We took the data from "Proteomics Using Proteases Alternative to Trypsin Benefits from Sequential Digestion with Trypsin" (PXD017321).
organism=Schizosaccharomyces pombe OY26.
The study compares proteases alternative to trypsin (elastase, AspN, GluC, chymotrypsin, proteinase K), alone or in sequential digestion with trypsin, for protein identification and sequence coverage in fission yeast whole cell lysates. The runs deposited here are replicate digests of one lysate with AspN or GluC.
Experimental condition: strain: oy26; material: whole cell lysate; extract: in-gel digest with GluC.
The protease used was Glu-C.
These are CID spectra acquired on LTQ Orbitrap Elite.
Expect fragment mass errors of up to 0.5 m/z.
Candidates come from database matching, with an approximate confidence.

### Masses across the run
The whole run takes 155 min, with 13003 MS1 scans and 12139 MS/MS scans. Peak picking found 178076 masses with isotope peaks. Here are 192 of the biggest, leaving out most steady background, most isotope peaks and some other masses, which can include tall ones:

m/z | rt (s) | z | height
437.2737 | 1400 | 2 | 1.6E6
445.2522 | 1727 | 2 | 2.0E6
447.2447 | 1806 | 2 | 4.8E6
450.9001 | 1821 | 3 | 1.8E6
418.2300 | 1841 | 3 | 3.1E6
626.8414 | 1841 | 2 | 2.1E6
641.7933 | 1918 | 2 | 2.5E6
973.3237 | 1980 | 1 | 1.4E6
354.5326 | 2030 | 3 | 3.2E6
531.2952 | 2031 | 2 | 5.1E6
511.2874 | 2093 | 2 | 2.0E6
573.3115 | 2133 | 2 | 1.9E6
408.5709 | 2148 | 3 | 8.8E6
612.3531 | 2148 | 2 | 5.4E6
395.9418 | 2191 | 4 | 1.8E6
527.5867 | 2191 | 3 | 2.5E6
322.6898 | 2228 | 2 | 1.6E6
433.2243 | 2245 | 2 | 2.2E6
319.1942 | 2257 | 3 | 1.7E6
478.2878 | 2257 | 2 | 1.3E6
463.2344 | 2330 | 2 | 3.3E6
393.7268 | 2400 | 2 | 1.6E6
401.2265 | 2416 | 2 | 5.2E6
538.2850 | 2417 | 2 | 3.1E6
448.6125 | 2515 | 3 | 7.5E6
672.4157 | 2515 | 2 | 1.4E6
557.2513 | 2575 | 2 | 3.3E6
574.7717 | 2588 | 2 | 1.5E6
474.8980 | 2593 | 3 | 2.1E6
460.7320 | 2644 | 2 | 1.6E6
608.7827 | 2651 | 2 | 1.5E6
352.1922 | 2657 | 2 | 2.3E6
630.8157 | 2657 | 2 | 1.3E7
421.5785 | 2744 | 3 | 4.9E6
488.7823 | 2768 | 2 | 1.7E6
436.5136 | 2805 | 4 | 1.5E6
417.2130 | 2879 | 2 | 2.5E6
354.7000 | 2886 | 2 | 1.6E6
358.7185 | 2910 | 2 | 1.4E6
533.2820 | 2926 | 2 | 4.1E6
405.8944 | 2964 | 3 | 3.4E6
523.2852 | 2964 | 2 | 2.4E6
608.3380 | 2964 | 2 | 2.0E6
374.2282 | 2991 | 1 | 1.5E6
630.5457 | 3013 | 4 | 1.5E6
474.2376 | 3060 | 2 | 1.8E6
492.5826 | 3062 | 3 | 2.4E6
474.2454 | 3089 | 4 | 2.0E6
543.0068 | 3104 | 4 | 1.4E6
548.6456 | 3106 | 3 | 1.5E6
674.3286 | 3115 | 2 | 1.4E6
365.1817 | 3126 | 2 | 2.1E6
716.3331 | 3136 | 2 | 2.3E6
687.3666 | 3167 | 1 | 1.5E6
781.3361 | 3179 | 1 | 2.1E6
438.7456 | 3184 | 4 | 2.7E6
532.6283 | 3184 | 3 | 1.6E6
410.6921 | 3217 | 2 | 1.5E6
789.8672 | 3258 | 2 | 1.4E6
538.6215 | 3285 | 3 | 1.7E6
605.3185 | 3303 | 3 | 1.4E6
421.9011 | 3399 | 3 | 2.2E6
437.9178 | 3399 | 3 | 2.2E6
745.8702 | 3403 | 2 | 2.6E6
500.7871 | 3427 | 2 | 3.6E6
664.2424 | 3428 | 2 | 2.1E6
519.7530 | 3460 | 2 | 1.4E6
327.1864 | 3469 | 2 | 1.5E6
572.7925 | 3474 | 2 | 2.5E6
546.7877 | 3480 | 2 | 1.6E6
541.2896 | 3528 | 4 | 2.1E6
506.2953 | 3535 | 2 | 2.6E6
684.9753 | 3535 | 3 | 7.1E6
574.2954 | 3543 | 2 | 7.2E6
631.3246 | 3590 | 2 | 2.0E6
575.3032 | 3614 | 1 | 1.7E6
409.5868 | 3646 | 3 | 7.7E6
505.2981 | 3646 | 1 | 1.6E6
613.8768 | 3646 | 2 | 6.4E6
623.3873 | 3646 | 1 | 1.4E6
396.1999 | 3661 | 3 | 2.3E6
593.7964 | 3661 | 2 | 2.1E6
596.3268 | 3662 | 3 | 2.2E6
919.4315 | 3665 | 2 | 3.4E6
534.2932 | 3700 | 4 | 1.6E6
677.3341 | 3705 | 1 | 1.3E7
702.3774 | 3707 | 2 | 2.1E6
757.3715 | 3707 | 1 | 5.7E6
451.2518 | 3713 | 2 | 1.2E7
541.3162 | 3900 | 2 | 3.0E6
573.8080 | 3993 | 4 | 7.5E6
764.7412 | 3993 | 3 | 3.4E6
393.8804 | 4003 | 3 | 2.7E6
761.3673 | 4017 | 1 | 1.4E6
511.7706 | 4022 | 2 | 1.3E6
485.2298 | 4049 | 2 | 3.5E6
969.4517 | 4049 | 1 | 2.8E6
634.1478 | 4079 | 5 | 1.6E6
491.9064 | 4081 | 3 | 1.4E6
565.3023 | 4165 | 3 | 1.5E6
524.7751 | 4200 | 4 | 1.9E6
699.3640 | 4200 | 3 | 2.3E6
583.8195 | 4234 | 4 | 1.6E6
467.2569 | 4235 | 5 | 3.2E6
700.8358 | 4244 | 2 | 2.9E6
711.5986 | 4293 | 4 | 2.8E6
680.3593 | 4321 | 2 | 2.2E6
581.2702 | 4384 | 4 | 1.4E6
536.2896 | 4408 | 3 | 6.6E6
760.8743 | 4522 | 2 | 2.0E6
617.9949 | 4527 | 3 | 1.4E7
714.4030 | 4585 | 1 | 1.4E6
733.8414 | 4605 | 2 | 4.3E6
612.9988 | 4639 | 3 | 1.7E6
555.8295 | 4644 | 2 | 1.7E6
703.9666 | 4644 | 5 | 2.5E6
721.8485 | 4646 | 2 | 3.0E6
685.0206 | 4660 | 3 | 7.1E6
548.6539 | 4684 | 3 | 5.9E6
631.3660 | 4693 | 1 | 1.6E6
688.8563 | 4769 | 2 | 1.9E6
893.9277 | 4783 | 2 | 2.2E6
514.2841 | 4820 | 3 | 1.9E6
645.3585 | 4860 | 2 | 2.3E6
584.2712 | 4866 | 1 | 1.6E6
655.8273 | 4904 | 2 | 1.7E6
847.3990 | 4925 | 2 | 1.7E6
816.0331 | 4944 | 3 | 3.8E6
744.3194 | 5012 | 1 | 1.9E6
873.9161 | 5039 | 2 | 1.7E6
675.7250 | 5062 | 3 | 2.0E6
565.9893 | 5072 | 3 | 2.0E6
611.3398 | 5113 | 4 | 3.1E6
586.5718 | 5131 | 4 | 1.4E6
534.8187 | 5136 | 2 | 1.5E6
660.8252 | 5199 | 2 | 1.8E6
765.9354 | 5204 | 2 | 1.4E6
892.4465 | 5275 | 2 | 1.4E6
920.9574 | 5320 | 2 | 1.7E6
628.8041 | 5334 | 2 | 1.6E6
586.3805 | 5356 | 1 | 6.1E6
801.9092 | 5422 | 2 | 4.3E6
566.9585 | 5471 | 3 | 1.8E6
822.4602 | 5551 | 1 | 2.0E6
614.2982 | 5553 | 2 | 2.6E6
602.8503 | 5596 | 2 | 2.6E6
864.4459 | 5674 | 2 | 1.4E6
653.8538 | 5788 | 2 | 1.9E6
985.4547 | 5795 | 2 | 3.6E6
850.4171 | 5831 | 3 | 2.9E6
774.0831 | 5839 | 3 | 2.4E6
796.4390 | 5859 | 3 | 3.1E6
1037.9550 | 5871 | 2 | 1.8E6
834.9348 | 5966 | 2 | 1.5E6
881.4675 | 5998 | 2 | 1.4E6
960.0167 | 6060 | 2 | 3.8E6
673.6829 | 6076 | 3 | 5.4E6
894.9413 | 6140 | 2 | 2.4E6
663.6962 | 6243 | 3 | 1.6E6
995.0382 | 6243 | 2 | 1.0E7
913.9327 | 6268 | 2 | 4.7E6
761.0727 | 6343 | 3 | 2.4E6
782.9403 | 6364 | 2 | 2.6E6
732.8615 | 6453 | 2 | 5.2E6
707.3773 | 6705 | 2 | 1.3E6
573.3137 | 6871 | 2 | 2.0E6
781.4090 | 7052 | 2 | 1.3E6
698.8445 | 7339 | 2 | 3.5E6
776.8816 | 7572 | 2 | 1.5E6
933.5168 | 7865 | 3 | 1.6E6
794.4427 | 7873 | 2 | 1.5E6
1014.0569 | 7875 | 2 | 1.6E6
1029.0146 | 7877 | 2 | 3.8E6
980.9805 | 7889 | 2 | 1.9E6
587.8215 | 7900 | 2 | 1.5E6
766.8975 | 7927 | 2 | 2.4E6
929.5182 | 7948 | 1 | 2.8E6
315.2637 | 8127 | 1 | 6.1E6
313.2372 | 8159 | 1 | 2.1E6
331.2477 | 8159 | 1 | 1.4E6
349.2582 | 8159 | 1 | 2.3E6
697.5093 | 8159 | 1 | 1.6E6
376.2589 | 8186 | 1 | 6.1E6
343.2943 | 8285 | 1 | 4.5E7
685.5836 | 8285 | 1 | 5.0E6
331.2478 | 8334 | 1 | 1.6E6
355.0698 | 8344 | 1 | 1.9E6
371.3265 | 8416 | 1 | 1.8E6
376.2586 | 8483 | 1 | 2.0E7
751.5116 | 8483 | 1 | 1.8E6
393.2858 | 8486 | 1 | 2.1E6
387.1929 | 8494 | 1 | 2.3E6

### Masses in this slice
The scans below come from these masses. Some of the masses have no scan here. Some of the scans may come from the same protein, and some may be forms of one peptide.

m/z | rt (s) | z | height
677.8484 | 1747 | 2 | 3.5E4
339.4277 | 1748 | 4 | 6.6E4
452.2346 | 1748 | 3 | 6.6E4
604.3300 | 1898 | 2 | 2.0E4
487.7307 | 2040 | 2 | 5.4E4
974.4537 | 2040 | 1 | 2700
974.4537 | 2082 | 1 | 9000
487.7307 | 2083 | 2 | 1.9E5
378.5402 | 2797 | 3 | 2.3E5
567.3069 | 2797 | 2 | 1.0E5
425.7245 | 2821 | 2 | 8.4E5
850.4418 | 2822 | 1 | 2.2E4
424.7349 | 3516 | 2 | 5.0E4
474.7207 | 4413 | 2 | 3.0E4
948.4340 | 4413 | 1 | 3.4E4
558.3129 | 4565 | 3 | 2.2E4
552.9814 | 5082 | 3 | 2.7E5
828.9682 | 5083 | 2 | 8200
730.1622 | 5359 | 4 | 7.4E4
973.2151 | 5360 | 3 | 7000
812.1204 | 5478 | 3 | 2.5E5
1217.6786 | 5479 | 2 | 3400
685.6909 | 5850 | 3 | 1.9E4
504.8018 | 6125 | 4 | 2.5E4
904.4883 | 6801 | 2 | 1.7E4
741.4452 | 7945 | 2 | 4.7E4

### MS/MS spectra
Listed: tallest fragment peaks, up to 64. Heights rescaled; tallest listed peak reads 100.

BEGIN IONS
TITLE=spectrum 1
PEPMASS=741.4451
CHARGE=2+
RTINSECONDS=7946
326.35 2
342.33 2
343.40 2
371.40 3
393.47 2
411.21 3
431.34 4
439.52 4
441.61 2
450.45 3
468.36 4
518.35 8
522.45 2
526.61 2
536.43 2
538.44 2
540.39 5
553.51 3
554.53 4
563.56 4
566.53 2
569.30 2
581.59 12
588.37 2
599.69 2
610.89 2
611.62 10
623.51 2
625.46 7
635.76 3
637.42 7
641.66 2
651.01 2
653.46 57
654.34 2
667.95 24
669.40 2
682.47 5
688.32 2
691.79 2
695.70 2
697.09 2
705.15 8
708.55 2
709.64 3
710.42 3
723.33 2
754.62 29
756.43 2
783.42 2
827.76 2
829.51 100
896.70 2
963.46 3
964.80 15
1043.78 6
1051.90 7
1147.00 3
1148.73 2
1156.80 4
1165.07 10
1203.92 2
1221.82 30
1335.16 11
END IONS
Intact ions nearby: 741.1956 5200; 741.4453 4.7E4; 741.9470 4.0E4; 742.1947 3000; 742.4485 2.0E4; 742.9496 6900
Peak annotations:
- y4, 431.34
- b4, 439.52
- y5, 518.35
- a5, 526.61
- b5-H2O, 536.43
- b5, 554.53
- a6, 625.46
- b6, 653.46
- b6 isotope, 654.34
- b7, 754.62
- y8, 829.51
- b9, 964.80
- y10, 1043.78
- b10, 1051.90
- b11-H2O, 1147.00
- y11, 1156.80
- b11, 1165.07
- b12-H2O, 1203.92
- b12, 1221.82
- b13, 1335.16
Candidates, best first:
  LVLLDVTPLSLGIE | firm, 99%
Protein: Iron-sulfur cluster biogenesis chaperone, mitochondrial (ssc1, P22774)

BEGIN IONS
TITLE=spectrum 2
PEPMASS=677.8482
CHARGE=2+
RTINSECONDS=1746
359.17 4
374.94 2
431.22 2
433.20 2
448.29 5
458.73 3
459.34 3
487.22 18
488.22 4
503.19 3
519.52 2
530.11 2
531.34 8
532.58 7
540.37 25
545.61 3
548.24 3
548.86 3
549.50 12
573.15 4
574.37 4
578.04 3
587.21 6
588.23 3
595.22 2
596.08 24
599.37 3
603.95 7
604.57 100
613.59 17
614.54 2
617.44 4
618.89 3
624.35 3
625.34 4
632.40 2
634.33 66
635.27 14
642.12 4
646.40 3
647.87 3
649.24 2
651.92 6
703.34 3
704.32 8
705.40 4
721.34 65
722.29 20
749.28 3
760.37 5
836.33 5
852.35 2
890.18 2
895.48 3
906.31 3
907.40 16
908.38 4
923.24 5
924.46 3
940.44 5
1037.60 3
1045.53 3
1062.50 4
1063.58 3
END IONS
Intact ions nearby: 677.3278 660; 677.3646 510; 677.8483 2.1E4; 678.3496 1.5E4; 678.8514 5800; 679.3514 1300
Peak annotations:
- b3-NH3, 431.22
- b3, 448.29
- y4, 503.19
- b9-H2O++, 531.34
- b9++, 540.37
- b10++, 604.57
- y10++, 613.59
- y5, 634.33
- y5 isotope, 635.27
- b6-H2O, 703.34
- b6-NH3, 704.32
- b6-NH3 isotope, 705.40
- b6, 721.34
- b6 isotope, 722.29
- y6, 749.28
- y7, 836.33
- b7, 852.35
- b8-NH3, 906.31
- y8, 907.40
- y8 isotope, 908.38
- y9-H2O, 1045.53
- b9-NH3, 1062.50
Candidates, best first:
  KYRASDMARKE | firm, 99%
Protein: Iron-sulfur cluster biogenesis chaperone, mitochondrial (ssc1, P22774)

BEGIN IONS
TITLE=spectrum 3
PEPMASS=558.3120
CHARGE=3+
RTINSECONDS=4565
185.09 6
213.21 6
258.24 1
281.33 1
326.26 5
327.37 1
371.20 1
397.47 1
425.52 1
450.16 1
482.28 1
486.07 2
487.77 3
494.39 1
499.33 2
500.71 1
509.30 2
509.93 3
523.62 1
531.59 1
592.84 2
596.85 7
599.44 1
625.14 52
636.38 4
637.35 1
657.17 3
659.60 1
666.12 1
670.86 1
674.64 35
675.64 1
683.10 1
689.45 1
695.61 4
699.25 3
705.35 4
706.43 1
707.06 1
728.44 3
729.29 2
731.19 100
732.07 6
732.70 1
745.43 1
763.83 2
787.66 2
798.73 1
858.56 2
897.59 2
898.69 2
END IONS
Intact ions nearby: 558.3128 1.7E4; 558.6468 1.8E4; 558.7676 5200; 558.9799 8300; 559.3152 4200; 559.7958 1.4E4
Peak annotations:
- a2, 185.09
- b2, 213.21
- b3, 326.26
- y13+++, 487.77
- y11++, 625.14
- y12++, 674.64
- y6-H2O, 728.44
- y6-H2O isotope, 729.29
- y13++, 731.19
Candidates, best first:
  VILVGGMTRM(ox)PRVVE | fair, 75%
  VILVGGM(ox)TRMPRVVE | speculative, 25%
The fragments leave the site open.
Protein: Iron-sulfur cluster biogenesis chaperone, mitochondrial (ssc1, P22774)

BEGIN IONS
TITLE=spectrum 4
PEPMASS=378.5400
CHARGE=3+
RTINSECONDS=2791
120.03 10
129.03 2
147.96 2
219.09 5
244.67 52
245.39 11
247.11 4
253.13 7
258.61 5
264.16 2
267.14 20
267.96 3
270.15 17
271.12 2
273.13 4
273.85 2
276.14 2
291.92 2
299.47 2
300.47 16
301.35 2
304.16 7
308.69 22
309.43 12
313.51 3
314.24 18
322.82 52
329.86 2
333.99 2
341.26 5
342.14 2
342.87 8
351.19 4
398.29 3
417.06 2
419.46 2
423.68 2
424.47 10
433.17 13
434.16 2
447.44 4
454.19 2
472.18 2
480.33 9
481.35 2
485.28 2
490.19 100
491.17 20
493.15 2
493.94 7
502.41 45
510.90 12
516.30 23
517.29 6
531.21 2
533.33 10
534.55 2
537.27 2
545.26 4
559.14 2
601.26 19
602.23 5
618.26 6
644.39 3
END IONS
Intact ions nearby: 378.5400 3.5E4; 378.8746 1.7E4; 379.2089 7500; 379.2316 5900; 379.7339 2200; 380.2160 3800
Peak annotations:
- imm F, 120.03
- y1, 147.96
- y4++, 245.39
- b2-NH3, 253.13
- b4++, 258.61
- b2, 270.15
- y2, 304.16
- y5++, 309.43
- b5++, 322.82
- a3, 341.26
- y3, 433.17
- y3 isotope, 434.16
- y4-H2O, 472.18
- y4, 490.19
- y4 isotope, 491.17
- b8++, 493.94
- y8++, 510.90
- b4, 516.30
- b4 isotope, 517.29
- y5-NH3, 601.26
- y5-NH3 isotope, 602.23
- y5, 618.26
- b5, 644.39
Candidates, best first:
  IRVFQGERE | firm, 99%
Protein: Iron-sulfur cluster biogenesis chaperone, mitochondrial (ssc1, P22774)

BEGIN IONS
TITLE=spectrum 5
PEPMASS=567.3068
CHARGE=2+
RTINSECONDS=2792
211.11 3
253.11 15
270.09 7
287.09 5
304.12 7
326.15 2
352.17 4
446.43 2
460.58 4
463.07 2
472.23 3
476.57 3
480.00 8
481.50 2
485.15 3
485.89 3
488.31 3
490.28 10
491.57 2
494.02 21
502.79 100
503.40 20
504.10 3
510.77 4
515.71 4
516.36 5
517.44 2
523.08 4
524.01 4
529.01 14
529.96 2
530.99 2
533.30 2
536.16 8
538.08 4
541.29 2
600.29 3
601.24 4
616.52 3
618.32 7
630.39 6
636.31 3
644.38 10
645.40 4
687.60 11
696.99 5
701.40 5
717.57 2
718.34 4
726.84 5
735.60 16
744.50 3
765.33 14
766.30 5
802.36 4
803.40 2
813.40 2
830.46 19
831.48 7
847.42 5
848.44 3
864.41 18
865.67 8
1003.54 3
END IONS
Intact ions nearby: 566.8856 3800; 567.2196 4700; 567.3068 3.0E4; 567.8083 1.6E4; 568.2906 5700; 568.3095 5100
Same neutral mass as scan 4, at another charge and at about the same time. The peaks in common include that scan's b2, b4, b5, b8++, y2, y4, y5 and y8++.
Peak annotations:
- b2-NH3, 253.11
- b2, 270.09
- y2-NH3, 287.09
- y2, 304.12
- b3-NH3, 352.17
- y4-H2O, 472.23
- a4, 488.31
- y4, 490.28
- b8++, 494.02
- y8++, 510.77
- b4, 516.36
- y5-H2O, 600.29
- y5-NH3, 601.24
- y5, 618.32
- b5, 644.38
- b5 isotope, 645.40
- b6, 701.40
- y6, 765.33
- y6 isotope, 766.30
- b7-NH3, 813.40
- b7, 830.46
- b7 isotope, 831.48
- y7-NH3, 847.42
- y7, 864.41
- y8-NH3, 1003.54
Candidates, best first:
  IRVFQGERE | firm, 99%
Protein: Iron-sulfur cluster biogenesis chaperone, mitochondrial (ssc1, P22774)

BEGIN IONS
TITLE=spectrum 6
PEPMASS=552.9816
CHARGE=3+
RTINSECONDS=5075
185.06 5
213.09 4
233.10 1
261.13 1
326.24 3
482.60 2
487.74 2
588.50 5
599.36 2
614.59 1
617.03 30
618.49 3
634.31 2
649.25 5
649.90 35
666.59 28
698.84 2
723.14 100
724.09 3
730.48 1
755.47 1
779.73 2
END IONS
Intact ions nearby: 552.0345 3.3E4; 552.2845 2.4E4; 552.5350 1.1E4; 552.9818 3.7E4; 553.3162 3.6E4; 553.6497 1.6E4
Peak annotations:
- a2, 185.06
- b2, 213.09
- b3, 326.24
- y10++, 588.50
- y5, 599.36
- y11++, 617.03
- y12++, 666.59
- y13++, 723.14
- y6, 730.48
- y14++, 779.73
Candidates, best first:
  VILVGGMTRMPRVVE | firm, 99%
Protein: Iron-sulfur cluster biogenesis chaperone, mitochondrial (ssc1, P22774)

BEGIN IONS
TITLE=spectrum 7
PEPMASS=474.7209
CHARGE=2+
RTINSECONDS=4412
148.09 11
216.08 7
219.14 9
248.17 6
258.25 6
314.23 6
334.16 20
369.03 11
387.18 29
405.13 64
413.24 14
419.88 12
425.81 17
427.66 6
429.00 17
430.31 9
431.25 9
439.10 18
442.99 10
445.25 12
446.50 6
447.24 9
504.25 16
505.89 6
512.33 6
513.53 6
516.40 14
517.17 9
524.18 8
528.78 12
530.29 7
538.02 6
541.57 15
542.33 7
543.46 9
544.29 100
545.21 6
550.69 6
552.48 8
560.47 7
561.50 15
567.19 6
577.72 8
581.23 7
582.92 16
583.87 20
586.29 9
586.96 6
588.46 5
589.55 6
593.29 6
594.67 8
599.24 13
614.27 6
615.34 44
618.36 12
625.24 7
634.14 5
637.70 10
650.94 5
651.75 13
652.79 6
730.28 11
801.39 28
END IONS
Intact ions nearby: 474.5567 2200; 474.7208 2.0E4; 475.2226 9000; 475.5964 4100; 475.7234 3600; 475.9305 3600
Peak annotations:
- y1, 148.09
- y2, 219.14
- b3, 314.23
- y3, 334.16
- y4-H2O, 387.18
- y4, 405.13
- b4, 445.25
- y5, 504.25
- b5, 544.29
- b5 isotope, 545.21
- b6, 615.34
- b7, 730.28
- b8, 801.39
Candidates, best first:
  IEAMVADAE | firm, 99%
Protein: Iron-sulfur cluster biogenesis chaperone, mitochondrial (ssc1, P22774)

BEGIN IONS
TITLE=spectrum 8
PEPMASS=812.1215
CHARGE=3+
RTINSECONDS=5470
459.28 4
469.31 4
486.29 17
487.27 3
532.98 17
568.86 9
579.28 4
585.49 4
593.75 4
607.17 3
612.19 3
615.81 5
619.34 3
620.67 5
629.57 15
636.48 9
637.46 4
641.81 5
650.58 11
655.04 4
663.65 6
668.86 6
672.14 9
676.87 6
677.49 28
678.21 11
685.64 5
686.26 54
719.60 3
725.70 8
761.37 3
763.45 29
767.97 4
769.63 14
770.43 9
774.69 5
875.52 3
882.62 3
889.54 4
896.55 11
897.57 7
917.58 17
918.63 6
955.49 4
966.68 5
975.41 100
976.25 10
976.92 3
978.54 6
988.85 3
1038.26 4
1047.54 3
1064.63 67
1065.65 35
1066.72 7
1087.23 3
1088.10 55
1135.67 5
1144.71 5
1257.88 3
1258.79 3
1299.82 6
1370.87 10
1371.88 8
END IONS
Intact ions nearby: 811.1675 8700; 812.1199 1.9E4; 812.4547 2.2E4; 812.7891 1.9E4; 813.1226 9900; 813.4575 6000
Peak annotations:
- y4, 486.29
- y4 isotope, 487.27
- y10++, 532.98
- b12++ or b19+++, 650.58
- b13++, 686.26
- b22+++, 763.45
- b17++, 882.62
- y8, 896.55
- b19++, 975.41
- y10, 1064.63
- y10 isotope, 1065.65
- b21++, 1088.10
- y11, 1135.67
- b12, 1299.82
- b13, 1370.87
- b13 isotope, 1371.88
Candidates, best first:
  NKLIGNFQLTGIAPAPKGQPQIE | good, 90%
Protein: Iron-sulfur cluster biogenesis chaperone, mitochondrial (ssc1, P22774)

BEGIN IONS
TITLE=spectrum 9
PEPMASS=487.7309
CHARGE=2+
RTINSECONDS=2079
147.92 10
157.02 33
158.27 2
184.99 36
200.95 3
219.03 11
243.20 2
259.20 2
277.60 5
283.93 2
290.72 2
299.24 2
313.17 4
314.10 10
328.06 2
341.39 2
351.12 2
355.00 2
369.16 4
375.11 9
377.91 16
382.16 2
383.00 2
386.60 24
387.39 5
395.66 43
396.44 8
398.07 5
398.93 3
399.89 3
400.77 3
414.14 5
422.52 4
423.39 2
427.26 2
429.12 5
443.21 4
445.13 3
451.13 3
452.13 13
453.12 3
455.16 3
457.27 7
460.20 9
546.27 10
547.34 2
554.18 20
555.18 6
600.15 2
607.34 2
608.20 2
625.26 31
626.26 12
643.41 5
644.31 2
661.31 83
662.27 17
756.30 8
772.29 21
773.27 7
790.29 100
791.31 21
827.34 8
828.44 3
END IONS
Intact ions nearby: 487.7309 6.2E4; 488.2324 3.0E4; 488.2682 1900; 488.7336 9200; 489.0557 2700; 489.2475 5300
Peak annotations:
- y1, 147.92
- a2, 157.02
- b2, 184.99
- y2-H2O, 200.95
- y2, 219.03
- b3, 314.10
- y3, 375.11
- y7-H2O++, 386.60
- y7++, 395.66
- b4, 429.12
- y8++, 452.13
- y5, 546.27
- y5 isotope, 547.34
- y6, 661.31
- y6 isotope, 662.27
- b7, 756.30
- y7-H2O, 772.29
- y7, 790.29
- y7 isotope, 791.31
- b8, 827.34
- b8 isotope, 828.44
Candidates, best first:
  AIEN(deam)GNRAE | firm, 98%
Protein: Iron-sulfur cluster biogenesis chaperone, mitochondrial (ssc1, P22774)

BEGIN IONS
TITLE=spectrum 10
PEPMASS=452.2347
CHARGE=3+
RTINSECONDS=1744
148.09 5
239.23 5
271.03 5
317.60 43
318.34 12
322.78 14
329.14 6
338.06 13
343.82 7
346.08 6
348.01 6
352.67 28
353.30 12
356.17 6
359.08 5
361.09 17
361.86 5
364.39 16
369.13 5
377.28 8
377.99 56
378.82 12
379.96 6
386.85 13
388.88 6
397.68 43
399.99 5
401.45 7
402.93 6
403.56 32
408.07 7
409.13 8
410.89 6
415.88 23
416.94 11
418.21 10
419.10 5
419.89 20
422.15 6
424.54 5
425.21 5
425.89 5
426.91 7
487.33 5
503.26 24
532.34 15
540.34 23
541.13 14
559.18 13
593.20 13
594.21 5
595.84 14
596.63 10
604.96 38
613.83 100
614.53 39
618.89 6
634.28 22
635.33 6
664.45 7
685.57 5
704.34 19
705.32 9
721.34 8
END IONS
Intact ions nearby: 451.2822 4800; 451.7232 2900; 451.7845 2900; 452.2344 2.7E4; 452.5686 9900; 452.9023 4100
Same neutral mass as scan 2, in a different charge state and at about the same time. The peaks in common include that scan's b6, b9++, y4, y5 and y10++.
Peak annotations:
- y1, 148.09
- y5++, 317.60
- b6++, 361.09
- b10+++, 403.56
- b7++, 426.91
- y4, 503.26
- y9++, 532.34
- b9++, 540.34
- y10++, 613.83
- y5, 634.28
- y5 isotope, 635.33
- b6, 721.34
Candidates, best first:
  KYRASDMARKE | firm, 99%
Protein: Iron-sulfur cluster biogenesis chaperone, mitochondrial (ssc1, P22774)

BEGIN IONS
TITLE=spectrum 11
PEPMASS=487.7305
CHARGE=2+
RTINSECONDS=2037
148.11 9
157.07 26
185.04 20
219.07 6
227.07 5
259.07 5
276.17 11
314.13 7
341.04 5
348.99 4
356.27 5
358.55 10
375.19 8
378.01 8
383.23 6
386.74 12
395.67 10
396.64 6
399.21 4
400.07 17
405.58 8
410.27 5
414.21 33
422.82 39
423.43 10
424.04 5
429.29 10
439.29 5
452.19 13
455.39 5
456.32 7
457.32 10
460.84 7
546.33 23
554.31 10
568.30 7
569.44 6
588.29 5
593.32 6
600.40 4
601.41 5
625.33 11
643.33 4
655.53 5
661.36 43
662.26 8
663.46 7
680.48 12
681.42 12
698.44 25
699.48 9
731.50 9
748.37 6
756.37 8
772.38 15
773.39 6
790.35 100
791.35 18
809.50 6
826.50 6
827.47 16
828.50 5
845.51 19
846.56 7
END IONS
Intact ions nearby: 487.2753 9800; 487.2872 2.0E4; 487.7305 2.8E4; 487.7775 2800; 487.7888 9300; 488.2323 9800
Same precursor as scan 9. Recurring here: that scan's y1, y2, y3, y5, y6, y7, y7++ and y8++.
Peak annotations:
- y1, 148.11
- a2, 157.07
- b2, 185.04
- y2, 219.07
- b3, 314.13
- y3, 375.19
- y7-H2O++, 386.74
- y7++, 395.67
- b8++, 414.21
- b4, 429.29
- y8++, 452.19
- y5, 546.33
- b6, 600.40
- y6-H2O, 643.33
- y6, 661.36
- y6 isotope, 662.26
- b7, 756.37
- y7-H2O, 772.38
- y7, 790.35
- y7 isotope, 791.35
- b8-H2O, 809.50
- b8, 827.47
- b8 isotope, 828.50
Candidates, best first:
  AIEN(deam)GNRAE | firm, 98%
Protein: Iron-sulfur cluster biogenesis chaperone, mitochondrial (ssc1, P22774)

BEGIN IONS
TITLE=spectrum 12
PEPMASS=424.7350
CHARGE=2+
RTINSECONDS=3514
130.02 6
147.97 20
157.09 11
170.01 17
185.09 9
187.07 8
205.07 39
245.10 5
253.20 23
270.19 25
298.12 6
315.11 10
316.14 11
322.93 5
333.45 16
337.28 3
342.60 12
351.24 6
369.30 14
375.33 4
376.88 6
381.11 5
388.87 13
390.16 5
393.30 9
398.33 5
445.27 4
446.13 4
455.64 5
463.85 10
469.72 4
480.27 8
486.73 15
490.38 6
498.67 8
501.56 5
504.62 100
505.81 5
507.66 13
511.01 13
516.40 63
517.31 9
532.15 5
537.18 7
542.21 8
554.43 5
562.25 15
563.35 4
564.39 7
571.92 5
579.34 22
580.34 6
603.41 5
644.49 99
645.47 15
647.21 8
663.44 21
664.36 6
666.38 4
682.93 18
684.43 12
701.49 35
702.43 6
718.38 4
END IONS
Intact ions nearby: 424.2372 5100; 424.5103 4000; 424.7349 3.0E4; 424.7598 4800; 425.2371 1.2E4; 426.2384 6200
Compared with scan 4, the neutral mass is about 285.14 Da lighter. Shared peaks include that scan's b2, b4, b5 and y1. Moved by the same mass: that scan's y4 to 205.07 (y2 here).
Peak annotations:
- y1-H2O, 130.02
- y1, 147.97
- y2-H2O, 187.07
- y2, 205.07
- b2-NH3, 253.20
- b2, 270.19
- y3-NH3, 316.14
- b3, 369.30
- y4, 480.27
- b4, 516.40
- b4 isotope, 517.31
- y5, 579.34
- y5 isotope, 580.34
- b5, 644.49
- b5 isotope, 645.47
- b6-NH3, 684.43
- b6, 701.49
- b6 isotope, 702.43
- y6-NH3, 718.38
Candidates, best first:
  IRVFQGE | firm, 99%
Protein: Iron-sulfur cluster biogenesis chaperone, mitochondrial (ssc1, P22774)

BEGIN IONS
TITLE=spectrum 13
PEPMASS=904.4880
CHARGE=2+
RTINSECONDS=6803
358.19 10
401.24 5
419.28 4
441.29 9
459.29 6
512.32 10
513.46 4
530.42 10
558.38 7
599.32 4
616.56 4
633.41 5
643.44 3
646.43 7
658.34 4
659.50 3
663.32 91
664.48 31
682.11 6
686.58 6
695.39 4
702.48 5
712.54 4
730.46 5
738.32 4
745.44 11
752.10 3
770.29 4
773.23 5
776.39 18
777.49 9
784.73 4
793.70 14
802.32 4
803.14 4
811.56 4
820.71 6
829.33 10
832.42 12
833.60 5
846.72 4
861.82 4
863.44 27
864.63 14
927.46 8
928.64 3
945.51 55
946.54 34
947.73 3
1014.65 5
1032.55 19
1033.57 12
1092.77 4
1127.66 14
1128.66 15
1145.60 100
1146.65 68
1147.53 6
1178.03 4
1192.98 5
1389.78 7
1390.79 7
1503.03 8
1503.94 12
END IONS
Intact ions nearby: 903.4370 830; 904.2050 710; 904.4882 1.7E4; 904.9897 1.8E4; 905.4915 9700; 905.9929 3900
Peak annotations:
- b4, 401.24
- y4, 419.28
- b6-NH3, 599.32
- y6, 663.32
- y6 isotope, 664.48
- y7, 776.39
- y7 isotope, 777.49
- b8, 832.42
- b8 isotope, 833.60
- y8, 863.44
- y8 isotope, 864.63
- b9-H2O, 927.46
- b9-H2O isotope, 928.64
- b9, 945.51
- b9 isotope, 946.54
- b10-H2O, 1014.65
- b10, 1032.55
- b10 isotope, 1033.57
- b11-H2O, 1127.66
- b11-NH3, 1128.66
- b11, 1145.60
- b11 isotope, 1146.65
- y13-NH3, 1390.79
Candidates, best first:
  LSSLSKTDISLPFITAD | firm, 99%
Protein: Iron-sulfur cluster biogenesis chaperone, mitochondrial (ssc1, P22774)

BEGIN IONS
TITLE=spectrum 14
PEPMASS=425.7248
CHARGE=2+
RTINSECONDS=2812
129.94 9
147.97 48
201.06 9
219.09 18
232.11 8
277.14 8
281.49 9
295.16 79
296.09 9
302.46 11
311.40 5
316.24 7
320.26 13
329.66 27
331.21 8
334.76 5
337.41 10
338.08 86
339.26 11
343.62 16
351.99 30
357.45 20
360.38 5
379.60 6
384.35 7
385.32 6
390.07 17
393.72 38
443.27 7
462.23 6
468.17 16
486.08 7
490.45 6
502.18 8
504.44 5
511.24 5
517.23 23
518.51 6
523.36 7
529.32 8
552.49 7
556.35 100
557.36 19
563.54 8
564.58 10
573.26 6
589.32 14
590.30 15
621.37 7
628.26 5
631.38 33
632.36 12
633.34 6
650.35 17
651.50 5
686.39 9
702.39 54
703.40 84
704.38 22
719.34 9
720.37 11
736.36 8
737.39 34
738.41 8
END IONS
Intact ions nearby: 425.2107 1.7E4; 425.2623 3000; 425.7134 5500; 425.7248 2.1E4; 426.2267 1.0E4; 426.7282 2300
Peak annotations:
- y1, 147.97
- b2, 201.06
- y2-H2O, 277.14
- y2, 295.16
- b5, 556.35
- b5 isotope, 557.36
- y5, 650.35
- y5 isotope, 651.50
- b6-NH3, 686.39
- b6, 703.40
- b6 isotope, 704.38
- y6-H2O, 719.34
- y6-NH3, 720.37
- y6, 737.39
- y6 isotope, 738.41
Candidates, best first:
  ISRAQFE | firm, 98%
Protein: Iron-sulfur cluster biogenesis chaperone, mitochondrial (ssc1, P22774)

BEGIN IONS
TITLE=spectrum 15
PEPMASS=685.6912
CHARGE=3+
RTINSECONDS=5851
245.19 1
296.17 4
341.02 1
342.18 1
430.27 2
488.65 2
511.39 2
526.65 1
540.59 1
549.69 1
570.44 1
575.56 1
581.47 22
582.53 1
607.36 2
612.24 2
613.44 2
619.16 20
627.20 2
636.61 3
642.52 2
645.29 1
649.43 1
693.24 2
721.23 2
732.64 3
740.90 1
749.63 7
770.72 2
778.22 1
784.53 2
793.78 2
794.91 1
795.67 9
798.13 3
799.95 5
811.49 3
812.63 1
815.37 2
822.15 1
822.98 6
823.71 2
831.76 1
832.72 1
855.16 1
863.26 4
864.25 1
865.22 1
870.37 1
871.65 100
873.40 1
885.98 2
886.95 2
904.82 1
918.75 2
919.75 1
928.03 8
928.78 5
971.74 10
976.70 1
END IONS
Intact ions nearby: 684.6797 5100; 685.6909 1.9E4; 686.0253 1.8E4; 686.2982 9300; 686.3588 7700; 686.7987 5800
Peak annotations:
- b3-H2O, 296.17
- y16+++, 581.47
- y17+++, 619.16
- y14++, 749.63
- y16++, 871.65
- y17++, 928.03
- y18++, 971.74
Candidates, best first:
  ISLPFITADATGPKHINME | firm, 99%
Protein: Iron-sulfur cluster biogenesis chaperone, mitochondrial (ssc1, P22774)

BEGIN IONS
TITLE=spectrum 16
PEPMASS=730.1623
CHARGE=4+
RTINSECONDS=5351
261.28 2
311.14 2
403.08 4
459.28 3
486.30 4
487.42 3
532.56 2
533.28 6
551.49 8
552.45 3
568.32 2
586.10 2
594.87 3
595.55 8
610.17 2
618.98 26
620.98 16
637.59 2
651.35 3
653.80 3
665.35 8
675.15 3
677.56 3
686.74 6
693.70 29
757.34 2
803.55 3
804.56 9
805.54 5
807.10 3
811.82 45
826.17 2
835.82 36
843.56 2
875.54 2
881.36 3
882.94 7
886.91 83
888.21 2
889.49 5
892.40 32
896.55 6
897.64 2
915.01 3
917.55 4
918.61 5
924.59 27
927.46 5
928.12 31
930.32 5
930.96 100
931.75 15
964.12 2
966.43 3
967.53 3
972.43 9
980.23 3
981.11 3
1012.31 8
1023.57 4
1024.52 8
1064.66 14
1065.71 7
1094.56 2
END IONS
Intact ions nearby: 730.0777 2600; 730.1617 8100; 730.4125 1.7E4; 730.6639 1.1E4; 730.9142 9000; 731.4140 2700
Relative to scan 8, this peptide measures about 483.28 Da heavier. The peaks in common include that scan's y4, y8 and y10.
Peak annotations:
- y4, 486.30
- b15-H2O+++, 551.49
- b17+++, 618.98
- b14++, 807.10
- b23+++, 811.82
- b15++, 835.82
- b25+++, 886.91
- b16++, 892.40
- y8, 896.55
- y8 isotope, 897.64
- a8 or b26+++, 924.59
- y10, 1064.66
- y10 isotope, 1065.71
Candidates, best first:
  LVRDNKLIGNFQLTGIAPAPKGQPQIE | good, 90%
Protein: Iron-sulfur cluster biogenesis chaperone, mitochondrial (ssc1, P22774)

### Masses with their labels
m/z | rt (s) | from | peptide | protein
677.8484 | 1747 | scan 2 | KYRASDMARKE | ssc1
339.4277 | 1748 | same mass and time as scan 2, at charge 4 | KYRASDMARKE | ssc1
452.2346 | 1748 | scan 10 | KYRASDMARKE | ssc1
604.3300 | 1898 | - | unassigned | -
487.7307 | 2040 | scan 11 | AIEN(deam)GNRAE | ssc1
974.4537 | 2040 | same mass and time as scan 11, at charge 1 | AIEN(deam)GNRAE | ssc1
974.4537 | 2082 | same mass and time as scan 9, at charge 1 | AIEN(deam)GNRAE | ssc1
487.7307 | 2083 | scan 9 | AIEN(deam)GNRAE | ssc1
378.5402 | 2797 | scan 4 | IRVFQGERE | ssc1
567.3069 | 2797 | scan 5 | IRVFQGERE | ssc1
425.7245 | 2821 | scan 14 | ISRAQFE | ssc1
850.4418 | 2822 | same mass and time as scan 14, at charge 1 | ISRAQFE | ssc1
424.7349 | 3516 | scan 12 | IRVFQGE | ssc1
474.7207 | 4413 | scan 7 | IEAMVADAE | ssc1
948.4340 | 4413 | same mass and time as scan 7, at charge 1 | IEAMVADAE | ssc1
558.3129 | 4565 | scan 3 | VILVGGMTRM(ox)PRVVE (site uncertain) | ssc1
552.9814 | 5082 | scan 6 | VILVGGMTRMPRVVE | ssc1
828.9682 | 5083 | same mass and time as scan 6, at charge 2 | VILVGGMTRMPRVVE | ssc1
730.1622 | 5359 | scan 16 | LVRDNKLIGNFQLTGIAPAPKGQPQIE | ssc1
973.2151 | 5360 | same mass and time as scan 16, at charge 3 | LVRDNKLIGNFQLTGIAPAPKGQPQIE | ssc1
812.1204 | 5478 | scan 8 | NKLIGNFQLTGIAPAPKGQPQIE | ssc1
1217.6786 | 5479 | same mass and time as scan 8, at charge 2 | NKLIGNFQLTGIAPAPKGQPQIE | ssc1
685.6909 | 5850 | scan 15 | ISLPFITADATGPKHINME | ssc1
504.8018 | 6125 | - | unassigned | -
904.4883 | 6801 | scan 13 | LSSLSKTDISLPFITAD | ssc1
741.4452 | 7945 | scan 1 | LVLLDVTPLSLGIE | ssc1

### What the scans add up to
- Scans 1, 2, 3, 4, 5, 6, 7, 8, 9, 10, 11, 12, 13, 14, 15 and 16: 12 peptides of Iron-sulfur cluster biogenesis chaperone, mitochondrial (ssc1, P22774). These scans cover residues 316-349, 380-394, 432-445, 481-516 and 555-583 of its 674 residues.